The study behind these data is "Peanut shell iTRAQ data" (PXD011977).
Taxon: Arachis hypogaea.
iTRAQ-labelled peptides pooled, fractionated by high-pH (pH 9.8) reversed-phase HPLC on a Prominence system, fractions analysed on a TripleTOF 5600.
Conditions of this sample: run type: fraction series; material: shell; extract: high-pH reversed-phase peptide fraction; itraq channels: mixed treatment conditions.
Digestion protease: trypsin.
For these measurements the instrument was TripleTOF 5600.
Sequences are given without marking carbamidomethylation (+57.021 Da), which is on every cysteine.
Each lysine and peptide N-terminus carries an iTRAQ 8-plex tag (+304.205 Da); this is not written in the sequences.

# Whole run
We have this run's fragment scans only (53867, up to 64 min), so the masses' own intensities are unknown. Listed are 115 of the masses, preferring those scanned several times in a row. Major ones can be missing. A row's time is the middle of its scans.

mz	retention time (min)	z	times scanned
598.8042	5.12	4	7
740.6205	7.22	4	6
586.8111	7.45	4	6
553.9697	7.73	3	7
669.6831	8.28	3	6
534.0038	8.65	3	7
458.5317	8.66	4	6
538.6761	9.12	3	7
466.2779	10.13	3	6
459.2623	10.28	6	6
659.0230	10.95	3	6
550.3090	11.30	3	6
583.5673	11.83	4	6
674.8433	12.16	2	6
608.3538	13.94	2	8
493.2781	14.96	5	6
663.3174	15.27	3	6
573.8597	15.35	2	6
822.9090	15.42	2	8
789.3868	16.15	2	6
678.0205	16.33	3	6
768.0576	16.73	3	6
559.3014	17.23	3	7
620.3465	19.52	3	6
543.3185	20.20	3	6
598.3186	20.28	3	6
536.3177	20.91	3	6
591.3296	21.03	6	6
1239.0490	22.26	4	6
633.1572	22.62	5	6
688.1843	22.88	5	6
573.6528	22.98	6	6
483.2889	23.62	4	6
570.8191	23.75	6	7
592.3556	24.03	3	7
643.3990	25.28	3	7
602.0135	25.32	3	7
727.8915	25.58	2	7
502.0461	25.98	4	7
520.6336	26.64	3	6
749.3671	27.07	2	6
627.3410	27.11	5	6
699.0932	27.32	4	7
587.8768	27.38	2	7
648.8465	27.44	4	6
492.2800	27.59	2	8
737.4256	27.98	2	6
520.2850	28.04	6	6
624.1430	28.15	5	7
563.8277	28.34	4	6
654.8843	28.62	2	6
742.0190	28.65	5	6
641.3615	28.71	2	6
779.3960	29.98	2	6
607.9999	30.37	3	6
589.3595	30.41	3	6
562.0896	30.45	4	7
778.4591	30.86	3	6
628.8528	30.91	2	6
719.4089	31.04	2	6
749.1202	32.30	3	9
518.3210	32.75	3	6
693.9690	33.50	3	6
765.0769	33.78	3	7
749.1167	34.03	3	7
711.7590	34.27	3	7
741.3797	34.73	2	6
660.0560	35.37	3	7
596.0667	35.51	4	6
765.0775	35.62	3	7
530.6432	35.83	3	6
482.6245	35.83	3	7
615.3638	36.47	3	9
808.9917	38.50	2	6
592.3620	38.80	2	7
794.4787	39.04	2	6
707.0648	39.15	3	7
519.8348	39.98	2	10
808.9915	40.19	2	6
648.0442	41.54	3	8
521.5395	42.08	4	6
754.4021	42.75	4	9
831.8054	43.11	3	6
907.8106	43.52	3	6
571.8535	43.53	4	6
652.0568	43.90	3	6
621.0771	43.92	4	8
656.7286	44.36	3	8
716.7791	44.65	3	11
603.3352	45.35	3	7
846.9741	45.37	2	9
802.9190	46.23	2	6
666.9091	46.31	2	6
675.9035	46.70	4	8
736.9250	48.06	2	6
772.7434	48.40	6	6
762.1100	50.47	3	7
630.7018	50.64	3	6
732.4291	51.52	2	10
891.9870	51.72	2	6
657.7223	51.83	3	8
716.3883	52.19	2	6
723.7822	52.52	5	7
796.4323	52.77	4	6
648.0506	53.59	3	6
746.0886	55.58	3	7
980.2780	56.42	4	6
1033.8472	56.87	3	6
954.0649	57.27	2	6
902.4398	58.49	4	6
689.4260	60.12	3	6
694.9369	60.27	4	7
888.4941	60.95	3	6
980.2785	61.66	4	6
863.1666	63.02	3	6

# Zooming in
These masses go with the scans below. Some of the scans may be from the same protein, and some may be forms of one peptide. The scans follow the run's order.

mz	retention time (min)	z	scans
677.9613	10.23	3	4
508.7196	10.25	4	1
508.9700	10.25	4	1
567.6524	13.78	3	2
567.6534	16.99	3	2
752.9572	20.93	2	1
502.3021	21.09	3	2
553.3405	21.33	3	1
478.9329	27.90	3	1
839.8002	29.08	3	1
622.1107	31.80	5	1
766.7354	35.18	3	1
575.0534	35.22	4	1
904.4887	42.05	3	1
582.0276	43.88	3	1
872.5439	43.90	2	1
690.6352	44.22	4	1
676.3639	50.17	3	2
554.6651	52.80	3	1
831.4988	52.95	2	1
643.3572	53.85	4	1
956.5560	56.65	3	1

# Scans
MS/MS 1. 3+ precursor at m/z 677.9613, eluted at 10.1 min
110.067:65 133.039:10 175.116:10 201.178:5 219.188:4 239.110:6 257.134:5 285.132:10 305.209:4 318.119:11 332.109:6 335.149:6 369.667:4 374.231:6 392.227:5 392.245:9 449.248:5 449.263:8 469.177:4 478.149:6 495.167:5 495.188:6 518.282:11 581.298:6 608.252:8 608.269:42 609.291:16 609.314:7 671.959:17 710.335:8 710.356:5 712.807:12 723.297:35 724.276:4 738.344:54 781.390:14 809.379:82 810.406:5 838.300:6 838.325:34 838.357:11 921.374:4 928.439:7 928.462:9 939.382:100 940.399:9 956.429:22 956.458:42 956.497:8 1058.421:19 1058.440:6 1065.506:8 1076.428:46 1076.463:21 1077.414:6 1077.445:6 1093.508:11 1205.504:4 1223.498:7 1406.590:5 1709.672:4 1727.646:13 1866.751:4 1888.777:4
Matched peaks:
| m/z | ion |
|---|---|
| 175.116 | y1 +R |
| 335.149 | y2 +C |
| 495.188 | y3 +C |
| 608.269 | y4 +L |
| 723.297 | y5 +D |
| 838.325 | y6 +D |
| 939.382 | y7 +T |
| 1076.428 | y8 +H |
| 1223.498 | y9 +F |
| 392.245 | b1 +S |
| 449.263 | b2 +G |
| 609.291 | b3 +C |
| 738.344 | b4 +E |
| 809.379 | b5 +A |
| 956.458 | b6 +F |
| 1093.508 | b7 +H |
| 712.807 | b10++ +TDD |
| 318.119 | y2-NH3 |
| 478.149 | y3-NH3 |
| 1058.421 | y8-H2O |
| 1205.504 | y9-H2O |
| 1406.590 | b10-H2O |
| 581.298 | a3 |
| 781.390 | a5 |
| 1065.506 | a7 |
| 671.959 | prec-H2O+++ |
| 332.109 | int. TDD |
ID: SGCEAFHTDDLCCR, probability 0.99
Protein: Osmotin-like protein (Ahy_A03g016759, A0A445E480)

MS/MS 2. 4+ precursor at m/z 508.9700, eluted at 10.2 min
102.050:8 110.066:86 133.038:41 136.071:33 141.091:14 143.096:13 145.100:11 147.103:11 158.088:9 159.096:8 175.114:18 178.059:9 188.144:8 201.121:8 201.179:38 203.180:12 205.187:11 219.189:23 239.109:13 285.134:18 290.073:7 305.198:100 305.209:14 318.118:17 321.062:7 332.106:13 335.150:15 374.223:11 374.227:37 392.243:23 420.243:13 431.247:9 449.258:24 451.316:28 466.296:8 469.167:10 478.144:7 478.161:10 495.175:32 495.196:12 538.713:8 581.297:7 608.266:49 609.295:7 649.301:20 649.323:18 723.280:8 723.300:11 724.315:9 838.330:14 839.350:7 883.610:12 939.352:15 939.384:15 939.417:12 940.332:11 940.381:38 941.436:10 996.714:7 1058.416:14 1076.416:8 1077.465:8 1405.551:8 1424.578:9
Matched peaks:
| m/z | ion |
|---|---|
| 335.150 | y2 +CR |
| 495.175 | y3 +C |
| 608.266 | y4 +L |
| 723.300 | y5 +D |
| 838.330 | y6 +D |
| 939.352 | y7 +T |
| 1076.416 | y8 +H |
| 538.713 | y8++ |
| 392.243 | b1 +S |
| 449.258 | b2 +G |
| 609.295 | b3 +C |
| 1424.578 | b10 |
| 318.118 | y2-NH3 |
| 478.161 | y3-NH3 |
| 1058.416 | y8-H2O |
| 1405.551 | y11-H2O |
| 431.247 | b2-H2O |
| 581.297 | a3 |
| 332.106 | int. TDD |
| 469.167 | int. HTDD |
| 305.209 | cleaved tag |
ID: SGCEAFHTDDLCCR via the M+1 peak, probability 0.99
Protein: Osmotin-like protein (Ahy_A03g016759, A0A445E480)

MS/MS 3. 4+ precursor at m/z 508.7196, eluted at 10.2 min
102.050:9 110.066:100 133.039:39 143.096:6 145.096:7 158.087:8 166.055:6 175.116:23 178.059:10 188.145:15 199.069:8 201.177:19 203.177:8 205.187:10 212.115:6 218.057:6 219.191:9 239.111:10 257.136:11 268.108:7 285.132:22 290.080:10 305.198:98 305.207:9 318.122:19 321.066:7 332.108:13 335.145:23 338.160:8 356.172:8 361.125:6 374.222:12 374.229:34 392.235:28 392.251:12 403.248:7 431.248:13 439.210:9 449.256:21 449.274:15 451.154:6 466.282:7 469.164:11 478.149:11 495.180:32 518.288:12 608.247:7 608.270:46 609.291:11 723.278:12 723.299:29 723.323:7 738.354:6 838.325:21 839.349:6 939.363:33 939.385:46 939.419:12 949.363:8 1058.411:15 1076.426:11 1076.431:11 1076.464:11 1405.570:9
Same neutral mass as scan 1, in a different charge state and at about the same time. The peaks in common include that scan's y1, y2, y3, y4, y5, y6, y7 and y8.
Matched peaks:
| m/z | ion |
|---|---|
| 175.116 | y1 +R |
| 335.145 | y2 +C |
| 495.180 | y3 +C |
| 608.270 | y4 +L |
| 723.299 | y5 +D |
| 838.325 | y6 +D |
| 939.363 | y7 +T |
| 1076.426 | y8 +H |
| 392.251 | b1 +S |
| 449.274 | b2 +G |
| 609.291 | b3 +C |
| 738.354 | b4 +E |
| 318.122 | y2-NH3 |
| 478.149 | y3-NH3 |
| 1058.411 | y8-H2O |
| 1405.570 | y11-H2O |
| 431.248 | b2-H2O |
| 332.108 | int. TDD |
| 356.172 | int. AFH |
ID: SGCEAFHTDDLCCR, probability 0.99
Protein: Osmotin-like protein (Ahy_A03g016759, A0A445E480)

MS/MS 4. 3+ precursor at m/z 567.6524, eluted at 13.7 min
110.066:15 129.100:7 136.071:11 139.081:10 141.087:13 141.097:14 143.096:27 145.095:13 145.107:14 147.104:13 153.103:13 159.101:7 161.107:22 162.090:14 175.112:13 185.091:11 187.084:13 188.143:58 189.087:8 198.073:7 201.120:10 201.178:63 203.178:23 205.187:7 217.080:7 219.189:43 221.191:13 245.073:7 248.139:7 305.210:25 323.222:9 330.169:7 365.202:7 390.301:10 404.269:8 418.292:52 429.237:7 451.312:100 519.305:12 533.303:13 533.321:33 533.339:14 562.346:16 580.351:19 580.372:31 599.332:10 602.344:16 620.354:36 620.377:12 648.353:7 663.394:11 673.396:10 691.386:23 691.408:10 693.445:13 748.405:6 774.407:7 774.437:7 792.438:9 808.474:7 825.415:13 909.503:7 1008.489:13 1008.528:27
Matched peaks:
| m/z | ion |
|---|---|
| 451.312 | y1 +K |
| 580.351 | y2 +E |
| 693.445 | y3 +L |
| 808.474 | y4 +D |
| 909.503 | y5 +T |
| 418.292 | b1 +L |
| 533.321 | b2 +N[+0.9840] |
| 620.354 | b3 +S |
| 691.386 | b4 +A |
| 792.438 | b5 +T |
| 1008.528 | b7 +TD |
| 562.346 | y2-H2O |
| 602.344 | b3-H2O |
| 774.437 | b5-H2O |
| 390.301 | a1 |
| 663.394 | a4 |
| 305.210 | cleaved tag |
ID: LN[+0.9840]SATTDLEK, probability 0.99
Protein: ATP synthase subunit delta', mitochondrial (DS421_19g648370, A0A6B9V7J1)

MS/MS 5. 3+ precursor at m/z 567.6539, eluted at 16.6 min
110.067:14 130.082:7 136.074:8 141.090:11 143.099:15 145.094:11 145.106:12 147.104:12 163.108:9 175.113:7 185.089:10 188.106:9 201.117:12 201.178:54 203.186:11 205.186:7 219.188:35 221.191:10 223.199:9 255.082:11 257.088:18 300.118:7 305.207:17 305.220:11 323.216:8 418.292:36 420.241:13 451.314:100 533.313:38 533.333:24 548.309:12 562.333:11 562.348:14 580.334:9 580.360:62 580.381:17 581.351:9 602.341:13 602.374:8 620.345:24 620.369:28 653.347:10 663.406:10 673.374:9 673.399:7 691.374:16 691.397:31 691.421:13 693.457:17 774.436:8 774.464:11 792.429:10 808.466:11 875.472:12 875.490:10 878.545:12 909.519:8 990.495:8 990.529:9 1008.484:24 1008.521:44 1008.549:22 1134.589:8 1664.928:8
The same precursor as scan 4, but 3 min later. Shared peaks include that scan's b4, b5, b7, y1, y2, y3, y4 and y5.
Matched peaks:
| m/z | ion |
|---|---|
| 451.314 | y1 +K |
| 580.360 | y2 +E |
| 693.457 | y3 +L |
| 808.466 | y4 +D |
| 909.519 | y5 +T |
| 418.292 | b1 +L |
| 533.333 | b2 +N[+0.9840] |
| 620.345 | b3 +S |
| 691.397 | b4 +A |
| 792.429 | b5 +T |
| 1008.521 | b7 +TD |
| 562.348 | y2-H2O |
| 602.341 | b3-H2O |
| 673.374 | b4-H2O |
| 774.436 | b5-H2O |
| 875.472 | b6-H2O |
| 990.495 | b7-H2O |
ID: LN[+0.9840]SATTDLEK, probability 0.99
Protein: ATP synthase subunit delta', mitochondrial (DS421_19g648370, A0A6B9V7J1)

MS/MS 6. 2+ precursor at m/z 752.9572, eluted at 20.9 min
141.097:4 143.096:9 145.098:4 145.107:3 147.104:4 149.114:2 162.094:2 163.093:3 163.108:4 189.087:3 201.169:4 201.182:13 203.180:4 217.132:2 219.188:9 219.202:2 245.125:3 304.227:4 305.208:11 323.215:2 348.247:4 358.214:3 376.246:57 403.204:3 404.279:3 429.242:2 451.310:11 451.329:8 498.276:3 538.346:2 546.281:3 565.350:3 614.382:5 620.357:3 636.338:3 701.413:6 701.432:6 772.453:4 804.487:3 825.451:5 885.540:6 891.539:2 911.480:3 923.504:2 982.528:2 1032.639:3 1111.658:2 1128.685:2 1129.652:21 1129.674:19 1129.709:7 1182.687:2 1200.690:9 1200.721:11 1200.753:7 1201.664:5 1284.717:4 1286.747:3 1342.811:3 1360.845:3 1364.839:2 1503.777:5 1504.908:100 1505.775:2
Matched peaks:
| m/z | ion |
|---|---|
| 451.310 | y1 +K |
| 614.382 | y2 +Y |
| 701.413 | y3 +S |
| 772.453 | y4 +A |
| 885.540 | y5 +I |
| 1129.652 | y7 +PF |
| 376.246 | b1 +A |
| 804.487 | b5 |
| 891.539 | b6 +S |
| 1111.658 | y7-H2O |
| 358.214 | int. PFI |
ID: APFIASYK, probability 0.99
Protein: Xyloglucan endotransglucosylase/hydrolase (Ahy_B06g084386, A0A444YRT1)

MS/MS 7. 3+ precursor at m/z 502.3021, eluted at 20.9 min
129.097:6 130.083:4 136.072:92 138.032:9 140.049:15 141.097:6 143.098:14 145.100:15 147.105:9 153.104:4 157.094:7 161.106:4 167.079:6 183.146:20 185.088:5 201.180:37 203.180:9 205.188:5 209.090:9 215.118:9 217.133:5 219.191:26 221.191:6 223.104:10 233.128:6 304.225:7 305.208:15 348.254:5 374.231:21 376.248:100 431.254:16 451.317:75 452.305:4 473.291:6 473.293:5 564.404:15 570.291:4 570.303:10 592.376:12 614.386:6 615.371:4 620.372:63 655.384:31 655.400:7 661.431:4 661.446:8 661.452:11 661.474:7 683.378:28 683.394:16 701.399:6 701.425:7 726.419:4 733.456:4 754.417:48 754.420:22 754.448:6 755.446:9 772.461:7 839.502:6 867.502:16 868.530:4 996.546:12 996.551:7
The same neutral mass as scan 6, in a different charge state and at about the same time. Shared peaks include scan 6's b1, y1, y2, y3 and y4.
Matched peaks:
| m/z | ion |
|---|---|
| 451.317 | y1 +K |
| 614.386 | y2 +Y |
| 701.425 | y3 +S |
| 772.461 | y4 +A |
| 376.248 | b1 +A |
| 473.293 | b2 +P |
| 620.372 | b3 +F |
| 733.456 | b4 +I |
| 683.394 | y3-H2O |
| 754.448 | y4-H2O |
| 348.254 | a1 |
| 592.376 | a3 |
ID: APFIASYK, probability 0.99
Protein: Xyloglucan endotransglucosylase/hydrolase (Ahy_B06g084386, A0A444YRT1)

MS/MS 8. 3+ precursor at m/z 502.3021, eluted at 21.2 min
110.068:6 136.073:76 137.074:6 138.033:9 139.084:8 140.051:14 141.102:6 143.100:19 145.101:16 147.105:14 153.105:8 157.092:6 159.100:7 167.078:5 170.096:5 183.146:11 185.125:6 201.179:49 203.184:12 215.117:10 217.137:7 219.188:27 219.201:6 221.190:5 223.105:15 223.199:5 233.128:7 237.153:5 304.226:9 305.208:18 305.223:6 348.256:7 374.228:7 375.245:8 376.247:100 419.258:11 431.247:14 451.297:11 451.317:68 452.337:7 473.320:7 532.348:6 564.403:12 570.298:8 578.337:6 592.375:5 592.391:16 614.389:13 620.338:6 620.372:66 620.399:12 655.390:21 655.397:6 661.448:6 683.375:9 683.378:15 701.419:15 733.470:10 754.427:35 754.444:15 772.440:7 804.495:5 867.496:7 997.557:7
The same precursor as scan 7 and at about the same time. Recurring here: that scan's b1, b3, y1, y2 and y3.
Matched peaks:
| m/z | ion |
|---|---|
| 451.317 | y1 +K |
| 614.389 | y2 +Y |
| 701.419 | y3 +S |
| 772.440 | y4 +A |
| 376.247 | b1 +A |
| 620.372 | b3 +PF |
| 804.495 | b5 +IA |
| 754.444 | y4-H2O |
| 348.256 | a1 |
| 592.375 | a3 |
| 136.073 | immonium Y |
ID: APFIASYK, probability 0.99
Protein: Xyloglucan endotransglucosylase/hydrolase (Ahy_B06g084386, A0A444YRT1)

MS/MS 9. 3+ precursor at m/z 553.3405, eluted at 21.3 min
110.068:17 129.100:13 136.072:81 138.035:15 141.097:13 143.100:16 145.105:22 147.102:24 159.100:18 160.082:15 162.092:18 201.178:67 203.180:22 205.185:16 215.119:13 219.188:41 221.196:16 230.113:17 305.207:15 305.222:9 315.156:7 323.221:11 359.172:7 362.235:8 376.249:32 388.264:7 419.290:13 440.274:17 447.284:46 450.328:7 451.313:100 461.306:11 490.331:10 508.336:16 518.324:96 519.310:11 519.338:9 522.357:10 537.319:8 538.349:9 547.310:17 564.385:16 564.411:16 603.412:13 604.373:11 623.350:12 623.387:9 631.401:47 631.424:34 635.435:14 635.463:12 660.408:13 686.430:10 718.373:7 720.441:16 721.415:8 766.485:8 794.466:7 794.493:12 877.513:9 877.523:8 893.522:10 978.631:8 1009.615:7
Matched peaks:
| m/z | ion |
|---|---|
| 451.313 | y1 +K |
| 564.411 | y2 +I |
| 635.435 | y3 +A |
| 376.249 | b1 +A |
| 447.284 | b2 +A |
| 518.324 | b3 +A |
| 631.401 | b4 +L |
| 794.466 | b5 +Y |
| 1009.615 | y6-H2O |
| 877.513 | b6-H2O |
| 419.290 | a2 |
| 490.331 | a3 |
| 603.412 | a4 |
| 136.072 | immonium Y |
ID: AAALYTQAIK, probability 0.99
Protein: Uncharacterized protein (Ahy_A02g008350, A0A445EE91)

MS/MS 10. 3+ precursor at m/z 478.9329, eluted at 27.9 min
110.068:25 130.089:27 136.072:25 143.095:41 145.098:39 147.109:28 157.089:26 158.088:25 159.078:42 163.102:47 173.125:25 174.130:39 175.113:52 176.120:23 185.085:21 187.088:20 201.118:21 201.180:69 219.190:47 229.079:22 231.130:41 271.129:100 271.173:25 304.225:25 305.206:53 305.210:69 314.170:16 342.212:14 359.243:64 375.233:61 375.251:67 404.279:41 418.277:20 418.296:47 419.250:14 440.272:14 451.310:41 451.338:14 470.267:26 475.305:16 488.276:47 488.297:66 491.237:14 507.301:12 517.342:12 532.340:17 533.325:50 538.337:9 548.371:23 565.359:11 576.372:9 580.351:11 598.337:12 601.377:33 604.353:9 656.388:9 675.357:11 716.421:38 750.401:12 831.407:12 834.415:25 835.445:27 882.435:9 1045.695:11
Matched peaks:
| m/z | ion |
|---|---|
| 359.243 | y3 +ALR |
| 488.276 | y4 +E |
| 601.377 | y5 +L |
| 831.407 | y7 +DD |
| 418.296 | b1 +L |
| 533.325 | b2 +D |
| 604.353 | b3 +A |
| 834.415 | b5 +DD |
| 271.173 | y2-NH3 |
| 342.212 | y3-NH3 |
| 470.267 | y4-H2O |
| 576.372 | a3 |
| 305.210 | cleaved tag |
ID: LDADDLEALR, probability 0.99
Protein: Thioredoxin domain-containing protein (DS421_19g673140, A0A6B9VGN9)

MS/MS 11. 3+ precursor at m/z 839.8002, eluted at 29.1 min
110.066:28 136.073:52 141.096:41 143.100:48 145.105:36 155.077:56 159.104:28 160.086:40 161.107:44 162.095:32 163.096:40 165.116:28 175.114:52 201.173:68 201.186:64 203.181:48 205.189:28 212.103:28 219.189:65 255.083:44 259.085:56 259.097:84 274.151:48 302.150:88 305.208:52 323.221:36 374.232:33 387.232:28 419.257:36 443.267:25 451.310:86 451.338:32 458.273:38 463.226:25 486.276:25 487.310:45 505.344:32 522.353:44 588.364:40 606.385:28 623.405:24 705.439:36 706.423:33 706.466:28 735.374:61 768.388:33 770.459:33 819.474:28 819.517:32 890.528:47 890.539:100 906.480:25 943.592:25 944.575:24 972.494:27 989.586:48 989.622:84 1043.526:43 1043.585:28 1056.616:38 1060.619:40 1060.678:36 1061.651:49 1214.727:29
Matched peaks:
| m/z | ion |
|---|---|
| 451.310 | y1 +K |
| 522.353 | y2 +A |
| 623.405 | y3 +T |
| 972.494 | y6 +SDM[+15.9949] |
| 1043.526 | y7 +A |
| 606.385 | b3 +SIT |
| 705.439 | b4 +V |
| 819.474 | b5 +N |
| 890.528 | b6 +A |
| 989.586 | b7 +V |
| 1060.619 | b8 +A |
| 1214.727 | b10 +PG |
| 487.310 | b2-H2O |
| 588.364 | b3-H2O |
| 1043.585 | b8-NH3 |
| 302.150 | int. PGF |
| 305.208 | cleaved tag |
ID: SITVNAVAPGFIASDM[+15.9949]TAK, probability 0.90; alternatively SLTVNAVAPGFIASDM[+15.9949]TAK, probability 0.10
These differ only by I and L, which have the same mass.
Protein: 3-oxoacyl-[acyl-carrier-protein] reductase (Ahy_A10g050549, A0A445B9N4)

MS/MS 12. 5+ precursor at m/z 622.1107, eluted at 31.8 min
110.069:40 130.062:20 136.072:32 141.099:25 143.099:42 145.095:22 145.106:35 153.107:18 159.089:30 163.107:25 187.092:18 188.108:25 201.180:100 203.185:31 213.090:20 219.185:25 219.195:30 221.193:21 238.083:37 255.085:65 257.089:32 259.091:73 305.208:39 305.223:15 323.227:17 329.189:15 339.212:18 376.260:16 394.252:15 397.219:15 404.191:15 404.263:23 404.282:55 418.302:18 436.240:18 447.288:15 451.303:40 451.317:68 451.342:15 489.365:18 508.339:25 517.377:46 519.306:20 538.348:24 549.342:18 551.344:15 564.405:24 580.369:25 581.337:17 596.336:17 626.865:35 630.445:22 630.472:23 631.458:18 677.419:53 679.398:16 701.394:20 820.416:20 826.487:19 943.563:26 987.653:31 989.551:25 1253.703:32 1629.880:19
Matched peaks:
| m/z | ion |
|---|---|
| 451.317 | y1 +K |
| 508.339 | y2 +G |
| 404.282 | b1 +V |
| 519.306 | b2 +D |
| 820.416 | b4 +WD |
| 626.865 | b5++ +K |
| 159.089 | immonium W |
ID: VDWDKWVDEDDEVDEDGK, probability 0.85
Protein: Co-chaperone protein p23 (Ahy_B09g099264, A0A444XTA9)

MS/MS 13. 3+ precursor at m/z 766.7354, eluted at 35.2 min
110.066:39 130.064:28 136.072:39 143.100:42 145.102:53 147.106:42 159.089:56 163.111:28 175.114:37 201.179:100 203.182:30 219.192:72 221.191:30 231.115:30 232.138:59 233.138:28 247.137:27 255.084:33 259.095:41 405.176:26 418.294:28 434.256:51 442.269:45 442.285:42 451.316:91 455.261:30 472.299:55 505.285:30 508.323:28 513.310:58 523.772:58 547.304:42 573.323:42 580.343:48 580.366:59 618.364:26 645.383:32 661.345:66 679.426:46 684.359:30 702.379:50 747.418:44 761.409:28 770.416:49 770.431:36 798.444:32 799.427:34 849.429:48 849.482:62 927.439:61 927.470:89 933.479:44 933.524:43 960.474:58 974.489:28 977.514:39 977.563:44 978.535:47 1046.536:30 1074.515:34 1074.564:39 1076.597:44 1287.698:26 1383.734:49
Matched peaks:
| m/z | ion |
|---|---|
| 702.379 | y6 |
| 977.514 | y8 +QF |
| 442.269 | b1 +H |
| 513.310 | b2 +A |
| 927.470 | b6 |
| 1074.515 | b7 +F |
| 455.261 | y4-NH3 |
| 684.359 | y6-H2O |
| 960.474 | y8-NH3 |
| 1046.536 | a7 |
ID: HAQNDGFFVQFETPSLR via the M+1 peak, probability 0.55
Protein: Uncharacterized protein (Ahy_A02g008350, A0A445EE91), if the peptide is right

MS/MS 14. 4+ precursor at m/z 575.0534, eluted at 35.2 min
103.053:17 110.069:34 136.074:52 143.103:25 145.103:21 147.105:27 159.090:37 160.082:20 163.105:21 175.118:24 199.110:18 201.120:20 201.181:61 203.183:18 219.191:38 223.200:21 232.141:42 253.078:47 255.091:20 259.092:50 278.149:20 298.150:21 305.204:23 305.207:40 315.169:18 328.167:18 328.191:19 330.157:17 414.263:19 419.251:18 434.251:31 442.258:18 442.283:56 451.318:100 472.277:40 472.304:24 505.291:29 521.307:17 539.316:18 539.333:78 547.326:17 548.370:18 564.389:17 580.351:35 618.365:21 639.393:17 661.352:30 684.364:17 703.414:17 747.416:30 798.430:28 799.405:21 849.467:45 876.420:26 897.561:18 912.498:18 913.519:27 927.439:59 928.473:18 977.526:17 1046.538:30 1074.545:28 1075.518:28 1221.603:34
Matched peaks:
| m/z | ion |
|---|---|
| 175.118 | y1 +R |
| 1074.545 | b7 |
| 1221.603 | b8 +F |
| 684.364 | y6-H2O |
| 1046.538 | a7 |
| 110.069 | immonium H |
ID: HAQNDGFFVQFETPSLR, probability 0.60
Protein: Uncharacterized protein (Ahy_A02g008350, A0A445EE91), if the peptide is right

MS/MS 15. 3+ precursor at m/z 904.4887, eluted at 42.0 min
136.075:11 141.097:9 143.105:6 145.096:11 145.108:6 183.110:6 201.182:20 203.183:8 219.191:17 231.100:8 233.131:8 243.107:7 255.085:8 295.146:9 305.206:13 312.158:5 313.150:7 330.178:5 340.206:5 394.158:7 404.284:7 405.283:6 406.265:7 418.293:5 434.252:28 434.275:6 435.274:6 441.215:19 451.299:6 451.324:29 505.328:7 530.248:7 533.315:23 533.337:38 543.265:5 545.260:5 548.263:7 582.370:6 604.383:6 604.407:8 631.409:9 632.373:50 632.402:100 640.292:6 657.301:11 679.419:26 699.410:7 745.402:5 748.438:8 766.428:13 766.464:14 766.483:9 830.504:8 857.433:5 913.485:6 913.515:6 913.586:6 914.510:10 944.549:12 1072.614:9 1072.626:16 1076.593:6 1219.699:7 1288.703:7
Matched peaks:
| m/z | ion |
|---|---|
| 451.324 | y1 +K |
| 582.370 | y2 +M |
| 679.419 | y3 +P |
| 340.206 | y3++ |
| 766.464 | y4 +S |
| 913.515 | y5 +F |
| 1076.593 | y6 +Y |
| 434.252 | b1 +E |
| 533.337 | b2 +V |
| 632.402 | b3 +V |
| 830.504 | b5 +PT |
| 944.549 | b6 +N |
| 1072.614 | b7 +Q |
| 1219.699 | b8 +F |
| 748.438 | y4-H2O |
| 1288.703 | b9-H2O |
| 406.265 | a1 |
| 505.328 | a2 |
| 604.407 | a3 |
| 441.215 | int. PTNQ |
| 136.075 | immonium Y |
ID: EVVPTNQFSVTEYFSPMK, probability 0.99
Protein: Endoplasmic reticulum vesicle transporter C-terminal domain-containing protein (Ahy_A07g030993, A0A445C2I0)

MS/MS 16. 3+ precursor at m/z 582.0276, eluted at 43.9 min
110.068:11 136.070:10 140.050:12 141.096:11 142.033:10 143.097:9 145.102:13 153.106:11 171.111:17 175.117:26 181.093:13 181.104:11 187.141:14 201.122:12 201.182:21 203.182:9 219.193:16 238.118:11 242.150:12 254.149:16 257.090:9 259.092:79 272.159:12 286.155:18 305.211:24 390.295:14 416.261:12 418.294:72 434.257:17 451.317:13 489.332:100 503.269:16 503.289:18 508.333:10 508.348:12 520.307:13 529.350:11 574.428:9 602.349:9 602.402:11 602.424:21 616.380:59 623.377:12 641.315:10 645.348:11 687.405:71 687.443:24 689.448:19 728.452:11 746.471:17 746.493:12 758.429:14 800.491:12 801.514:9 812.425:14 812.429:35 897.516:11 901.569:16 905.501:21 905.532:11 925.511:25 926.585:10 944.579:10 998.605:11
Matched peaks:
| m/z | ion |
|---|---|
| 175.117 | y1 +R |
| 416.261 | y3 +IQ |
| 529.350 | y4 +L |
| 616.380 | y5 +S |
| 687.405 | y6 +A |
| 800.491 | y7 +L |
| 998.605 | y9 +PT |
| 418.294 | b1 +I |
| 489.332 | b2 +A |
| 602.424 | b3 +I |
| 689.448 | b4 +S |
| 746.471 | b5 +G |
| 944.579 | b7 +PT |
| 286.155 | y2-NH3 |
| 728.452 | b5-H2O |
| 390.295 | a1 |
| 574.428 | a3 |
| 201.122 | int. IS |
| 242.150 | int. IQ |
| 254.149 | int. AIS-H2O |
| 272.159 | int. AIS |
| 305.211 | cleaved tag |
ID: IAISGPTLASLIQR, probability 0.99
Protein: MPN domain-containing protein (Ahy_A02g006565, A0A445EA11)

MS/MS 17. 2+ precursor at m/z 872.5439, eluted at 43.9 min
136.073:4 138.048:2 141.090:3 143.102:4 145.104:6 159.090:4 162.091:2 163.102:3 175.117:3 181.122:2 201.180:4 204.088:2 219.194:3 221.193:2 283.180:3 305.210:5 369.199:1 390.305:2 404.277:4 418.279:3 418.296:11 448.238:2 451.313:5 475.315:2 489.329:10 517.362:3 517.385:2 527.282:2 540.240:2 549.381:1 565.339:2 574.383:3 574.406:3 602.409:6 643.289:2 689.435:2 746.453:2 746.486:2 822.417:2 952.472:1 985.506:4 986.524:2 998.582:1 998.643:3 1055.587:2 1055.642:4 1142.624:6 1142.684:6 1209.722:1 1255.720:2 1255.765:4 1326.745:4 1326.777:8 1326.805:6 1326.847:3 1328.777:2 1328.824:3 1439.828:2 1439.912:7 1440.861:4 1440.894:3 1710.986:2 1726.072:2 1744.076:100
The same neutral mass as scan 16, at another charge and at about the same time. The peaks in common include scan 16's b1, b2, b3, b4, b5 and y1.
Matched peaks:
| m/z | ion |
|---|---|
| 175.117 | y1 +R |
| 998.582 | y9 |
| 1055.642 | y10 +G |
| 1142.624 | y11 +S |
| 1255.720 | y12 +I |
| 1326.777 | y13 +A |
| 418.296 | b1 +I |
| 489.329 | b2 +A |
| 602.409 | b3 +I |
| 689.435 | b4 +S |
| 746.486 | b5 +G |
| 1328.824 | b11 |
| 390.305 | a1 |
| 305.210 | cleaved tag |
ID: IAISGPTLASLIQR, probability 0.99
Protein: MPN domain-containing protein (Ahy_A02g006565, A0A445EA11)

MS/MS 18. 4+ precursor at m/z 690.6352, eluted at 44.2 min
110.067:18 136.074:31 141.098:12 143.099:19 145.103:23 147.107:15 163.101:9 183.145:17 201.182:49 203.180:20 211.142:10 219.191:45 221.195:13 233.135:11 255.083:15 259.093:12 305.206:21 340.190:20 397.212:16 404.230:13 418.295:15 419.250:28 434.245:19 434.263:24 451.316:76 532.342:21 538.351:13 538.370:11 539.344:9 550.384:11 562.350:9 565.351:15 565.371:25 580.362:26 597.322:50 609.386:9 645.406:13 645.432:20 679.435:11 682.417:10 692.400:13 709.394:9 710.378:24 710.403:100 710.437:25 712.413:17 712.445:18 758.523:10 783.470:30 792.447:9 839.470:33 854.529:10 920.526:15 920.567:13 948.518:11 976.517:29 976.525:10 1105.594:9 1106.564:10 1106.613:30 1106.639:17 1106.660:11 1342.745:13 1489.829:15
Matched peaks:
| m/z | ion |
|---|---|
| 451.316 | y1 +K |
| 580.362 | y2 +E |
| 679.435 | y3 +V |
| 418.295 | b1 +L |
| 532.342 | b2 +N |
| 839.470 | b5 +SYG |
| 976.517 | b6 +H |
| 562.350 | y2-H2O |
| 1105.594 | y17-H2O++ |
| 1342.745 | b10-H2O |
| 948.518 | a6 |
| 136.074 | immonium Y |
ID: LNSYGHIIGTEYISDLVEK, probability 0.90
Protein: Endoplasmic reticulum vesicle transporter C-terminal domain-containing protein (Ahy_A07g030993, A0A445C2I0)

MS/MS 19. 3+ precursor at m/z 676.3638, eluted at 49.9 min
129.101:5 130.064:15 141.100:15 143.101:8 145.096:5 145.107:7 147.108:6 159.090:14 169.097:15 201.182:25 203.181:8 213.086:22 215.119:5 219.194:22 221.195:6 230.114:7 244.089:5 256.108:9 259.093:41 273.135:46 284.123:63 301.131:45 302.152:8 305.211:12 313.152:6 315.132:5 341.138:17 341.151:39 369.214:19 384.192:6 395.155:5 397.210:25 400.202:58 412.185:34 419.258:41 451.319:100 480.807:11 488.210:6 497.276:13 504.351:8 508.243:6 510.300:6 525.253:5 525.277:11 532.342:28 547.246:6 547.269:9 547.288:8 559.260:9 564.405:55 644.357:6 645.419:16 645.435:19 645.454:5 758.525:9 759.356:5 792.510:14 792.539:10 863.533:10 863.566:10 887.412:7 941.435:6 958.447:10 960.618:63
Matched peaks: -
ID: no peptide assigned

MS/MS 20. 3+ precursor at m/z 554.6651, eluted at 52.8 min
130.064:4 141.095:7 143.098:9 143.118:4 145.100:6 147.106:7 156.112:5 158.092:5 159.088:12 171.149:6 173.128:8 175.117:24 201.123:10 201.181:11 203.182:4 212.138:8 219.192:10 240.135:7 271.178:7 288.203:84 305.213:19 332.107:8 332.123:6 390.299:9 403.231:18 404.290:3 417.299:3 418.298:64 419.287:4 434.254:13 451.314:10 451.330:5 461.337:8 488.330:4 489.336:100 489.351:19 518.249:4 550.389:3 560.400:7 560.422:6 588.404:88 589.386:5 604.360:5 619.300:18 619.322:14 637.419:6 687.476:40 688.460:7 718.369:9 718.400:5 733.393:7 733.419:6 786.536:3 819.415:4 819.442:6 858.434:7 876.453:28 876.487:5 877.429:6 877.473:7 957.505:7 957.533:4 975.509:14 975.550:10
Matched peaks:
| m/z | ion |
|---|---|
| 175.117 | y1 +R |
| 288.203 | y2 +I |
| 403.231 | y3 +D |
| 518.249 | y4 +D |
| 619.300 | y5 +T |
| 718.369 | y6 +V |
| 819.415 | y7 +T |
| 876.453 | y8 +G |
| 975.509 | y9 +V |
| 418.298 | b1 +I |
| 489.336 | b2 +A |
| 588.404 | b3 +V |
| 687.476 | b4 +V |
| 786.536 | b5 +V |
| 158.092 | y1-NH3 |
| 271.178 | y2-NH3 |
| 858.434 | y8-H2O |
| 957.505 | y9-H2O |
| 390.299 | a1 |
| 461.337 | a2 |
| 560.400 | a3 |
| 173.128 | int. TV-CO |
| 201.123 | int. TV |
| 332.107 | int. TDD |
| 305.213 | cleaved tag |
ID: IAVVVGTVTDDIR, probability 0.99
Protein: Large ribosomal subunit protein uL15/eL18 domain-containing protein (Ahy_B06g081003, A0A444YJV3)

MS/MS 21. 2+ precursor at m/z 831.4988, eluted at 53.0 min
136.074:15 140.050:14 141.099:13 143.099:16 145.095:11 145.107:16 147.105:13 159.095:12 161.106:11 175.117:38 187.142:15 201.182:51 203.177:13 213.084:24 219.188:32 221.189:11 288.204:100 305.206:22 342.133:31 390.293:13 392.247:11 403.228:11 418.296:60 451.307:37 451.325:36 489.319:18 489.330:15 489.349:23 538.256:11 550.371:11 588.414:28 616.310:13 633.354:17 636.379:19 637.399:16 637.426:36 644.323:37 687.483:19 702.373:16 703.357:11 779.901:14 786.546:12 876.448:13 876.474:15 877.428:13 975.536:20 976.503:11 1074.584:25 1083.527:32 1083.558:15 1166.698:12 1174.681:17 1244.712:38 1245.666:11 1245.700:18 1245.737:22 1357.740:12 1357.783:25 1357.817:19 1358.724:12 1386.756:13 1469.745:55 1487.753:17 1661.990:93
The same neutral mass as scan 20, at another charge and at about the same time. Shared peaks include scan 20's b1, b2, b4, b5, y1, y2, y3 and y8.
Matched peaks:
| m/z | ion |
|---|---|
| 175.117 | y1 +R |
| 288.204 | y2 +I |
| 403.228 | y3 +D |
| 876.448 | y8 |
| 1074.584 | y10 +VV |
| 418.296 | b1 +I |
| 489.330 | b2 +A |
| 687.483 | b4 +VV |
| 786.546 | b5 +V |
| 1661.990 | prec |
ID: IAVVVGTVTDDIR, probability 0.99
Protein: Large ribosomal subunit protein uL15/eL18 domain-containing protein (Ahy_B06g081003, A0A444YJV3)

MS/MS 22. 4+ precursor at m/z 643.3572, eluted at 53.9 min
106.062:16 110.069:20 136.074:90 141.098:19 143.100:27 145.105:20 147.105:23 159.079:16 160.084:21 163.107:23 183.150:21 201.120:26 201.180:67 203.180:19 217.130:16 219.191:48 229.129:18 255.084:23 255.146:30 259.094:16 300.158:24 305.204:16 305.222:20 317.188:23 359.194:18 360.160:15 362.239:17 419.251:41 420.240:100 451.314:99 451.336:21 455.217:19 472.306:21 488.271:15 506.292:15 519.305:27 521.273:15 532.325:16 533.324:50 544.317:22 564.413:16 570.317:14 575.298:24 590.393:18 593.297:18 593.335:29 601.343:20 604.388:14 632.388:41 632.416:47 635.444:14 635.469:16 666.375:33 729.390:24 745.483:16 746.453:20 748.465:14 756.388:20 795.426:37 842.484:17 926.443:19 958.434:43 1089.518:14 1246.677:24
Matched peaks:
| m/z | ion |
|---|---|
| 451.314 | y1 +K |
| 746.453 | y4 +ASH |
| 544.317 | y7++ +VEL |
| 362.239 | b1 +G |
| 419.251 | b2 +G |
| 506.292 | b3 +S |
| 756.388 | b5 +SY |
| 958.434 | b7 +SD |
| 488.271 | b3-H2O |
| 575.298 | b4-H2O |
| 110.069 | immonium H |
| 136.074 | immonium Y |
ID: GGSSYSDLDALIVELASHK, probability 0.90
Protein: Glycosyltransferase (Ahy_B10g103188, A0A444X3J9)

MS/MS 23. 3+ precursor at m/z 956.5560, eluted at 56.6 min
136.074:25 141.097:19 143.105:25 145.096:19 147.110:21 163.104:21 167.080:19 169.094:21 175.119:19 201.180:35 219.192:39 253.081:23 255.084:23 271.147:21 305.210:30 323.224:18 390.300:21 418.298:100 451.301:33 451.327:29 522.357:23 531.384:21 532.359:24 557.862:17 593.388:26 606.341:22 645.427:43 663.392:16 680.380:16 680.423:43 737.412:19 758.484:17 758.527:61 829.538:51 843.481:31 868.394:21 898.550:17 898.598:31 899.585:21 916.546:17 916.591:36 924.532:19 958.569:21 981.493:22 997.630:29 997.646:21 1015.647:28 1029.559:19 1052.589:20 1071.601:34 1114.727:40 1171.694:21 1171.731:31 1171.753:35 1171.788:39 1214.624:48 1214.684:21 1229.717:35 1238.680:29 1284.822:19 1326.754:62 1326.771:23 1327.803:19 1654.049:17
Matched peaks:
| m/z | ion |
|---|---|
| 451.327 | y1 +K |
| 522.357 | y2 +A |
| 593.388 | y3 +A |
| 680.423 | y4 +S |
| 843.481 | y5 +Y |
| 1029.559 | y7 +AN[+0.9840] |
| 1214.624 | y9 +GQ |
| 418.298 | b1 +I |
| 531.384 | b2 +I |
| 645.427 | b3 +N |
| 829.538 | b5 +IA |
| 916.591 | b6 +S |
| 1015.647 | b7 +V |
| 1114.727 | b8 +V |
| 1171.731 | b9 +G |
| 1284.822 | b10 +L |
| 1654.049 | b14 |
| 663.392 | y4-NH3 |
| 898.550 | b6-H2O |
| 997.630 | b7-H2O |
| 390.300 | a1 |
| 136.074 | immonium Y |
ID: IINIASVVGLVGNVGQAN[+0.9840]YSAAK, probability 0.90
Protein: 3-oxoacyl-[acyl-carrier-protein] reductase (Ahy_A10g050549, A0A445B9N4)

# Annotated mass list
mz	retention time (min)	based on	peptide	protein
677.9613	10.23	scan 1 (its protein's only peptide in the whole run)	SGCEAFHTDDLCCR	Osmotin-like protein (A0A445E480) (rests on one peptide)
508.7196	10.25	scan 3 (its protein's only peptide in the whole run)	SGCEAFHTDDLCCR	Osmotin-like protein (A0A445E480) (rests on one peptide)
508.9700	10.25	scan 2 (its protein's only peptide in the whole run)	SGCEAFHTDDLCCR via the M+1 peak	Osmotin-like protein (A0A445E480) (rests on one peptide)
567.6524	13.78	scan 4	LN[+0.9840]SATTDLEK	ATP synthase subunit delta', mitochondrial (A0A6B9V7J1)
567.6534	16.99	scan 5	LN[+0.9840]SATTDLEK	ATP synthase subunit delta', mitochondrial (A0A6B9V7J1)
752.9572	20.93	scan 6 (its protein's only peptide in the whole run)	APFIASYK	Xyloglucan endotransglucosylase/hydrolase (A0A444YRT1) (rests on one peptide)
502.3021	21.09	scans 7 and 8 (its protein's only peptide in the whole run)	APFIASYK	Xyloglucan endotransglucosylase/hydrolase (A0A444YRT1) (rests on one peptide)
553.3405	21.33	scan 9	AAALYTQAIK	Uncharacterized protein (A0A445EE91)
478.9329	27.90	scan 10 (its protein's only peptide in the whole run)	LDADDLEALR	Thioredoxin domain-containing protein (A0A6B9VGN9) (rests on one peptide)
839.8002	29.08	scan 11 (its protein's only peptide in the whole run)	SITVNAVAPGFIASDM[+15.9949]TAK	3-oxoacyl-[acyl-carrier-protein] reductase (A0A445B9N4) (rests on one peptide)
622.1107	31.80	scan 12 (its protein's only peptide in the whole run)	VDWDKWVDEDDEVDEDGK	Co-chaperone protein p23 (A0A444XTA9) (rests on one peptide)
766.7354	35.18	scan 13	HAQNDGFFVQFETPSLR via the M+1 peak (uncertain)	Uncharacterized protein (A0A445EE91), if the peptide is right
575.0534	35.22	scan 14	HAQNDGFFVQFETPSLR (uncertain)	Uncharacterized protein (A0A445EE91), if the peptide is right
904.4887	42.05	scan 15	EVVPTNQFSVTEYFSPMK	Endoplasmic reticulum vesicle transporter C-terminal domain-containing protein (A0A445C2I0)
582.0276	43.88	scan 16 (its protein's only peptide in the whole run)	IAISGPTLASLIQR	MPN domain-containing protein (A0A445EA11) (rests on one peptide)
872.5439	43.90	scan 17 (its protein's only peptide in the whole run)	IAISGPTLASLIQR	MPN domain-containing protein (A0A445EA11) (rests on one peptide)
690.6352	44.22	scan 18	LNSYGHIIGTEYISDLVEK	Endoplasmic reticulum vesicle transporter C-terminal domain-containing protein (A0A445C2I0)
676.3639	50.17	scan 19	unassigned	-
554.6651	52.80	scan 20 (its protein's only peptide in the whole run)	IAVVVGTVTDDIR	Large ribosomal subunit protein uL15/eL18 domain-containing protein (A0A444YJV3) (rests on one peptide)
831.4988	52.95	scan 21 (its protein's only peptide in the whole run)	IAVVVGTVTDDIR	Large ribosomal subunit protein uL15/eL18 domain-containing protein (A0A444YJV3) (rests on one peptide)
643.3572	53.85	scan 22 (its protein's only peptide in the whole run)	GGSSYSDLDALIVELASHK	Glycosyltransferase (A0A444X3J9) (rests on one peptide)
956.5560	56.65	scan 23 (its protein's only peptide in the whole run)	IINIASVVGLVGNVGQAN[+0.9840]YSAAK	3-oxoacyl-[acyl-carrier-protein] reductase (A0A445B9N4) (rests on one peptide)

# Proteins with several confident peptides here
- Scans 11 and 23: 2 peptides of 3-oxoacyl-[acyl-carrier-protein] reductase (Ahy_A10g050549, A0A445B9N4). These scans cover residues 297-319 and 337-355 of its 759 residues.
- Scans 15 and 18: 2 peptides of Endoplasmic reticulum vesicle transporter C-terminal domain-containing protein (Ahy_A07g030993, A0A445C2I0). These scans cover residues 110-128 and 281-298 of its 370 residues.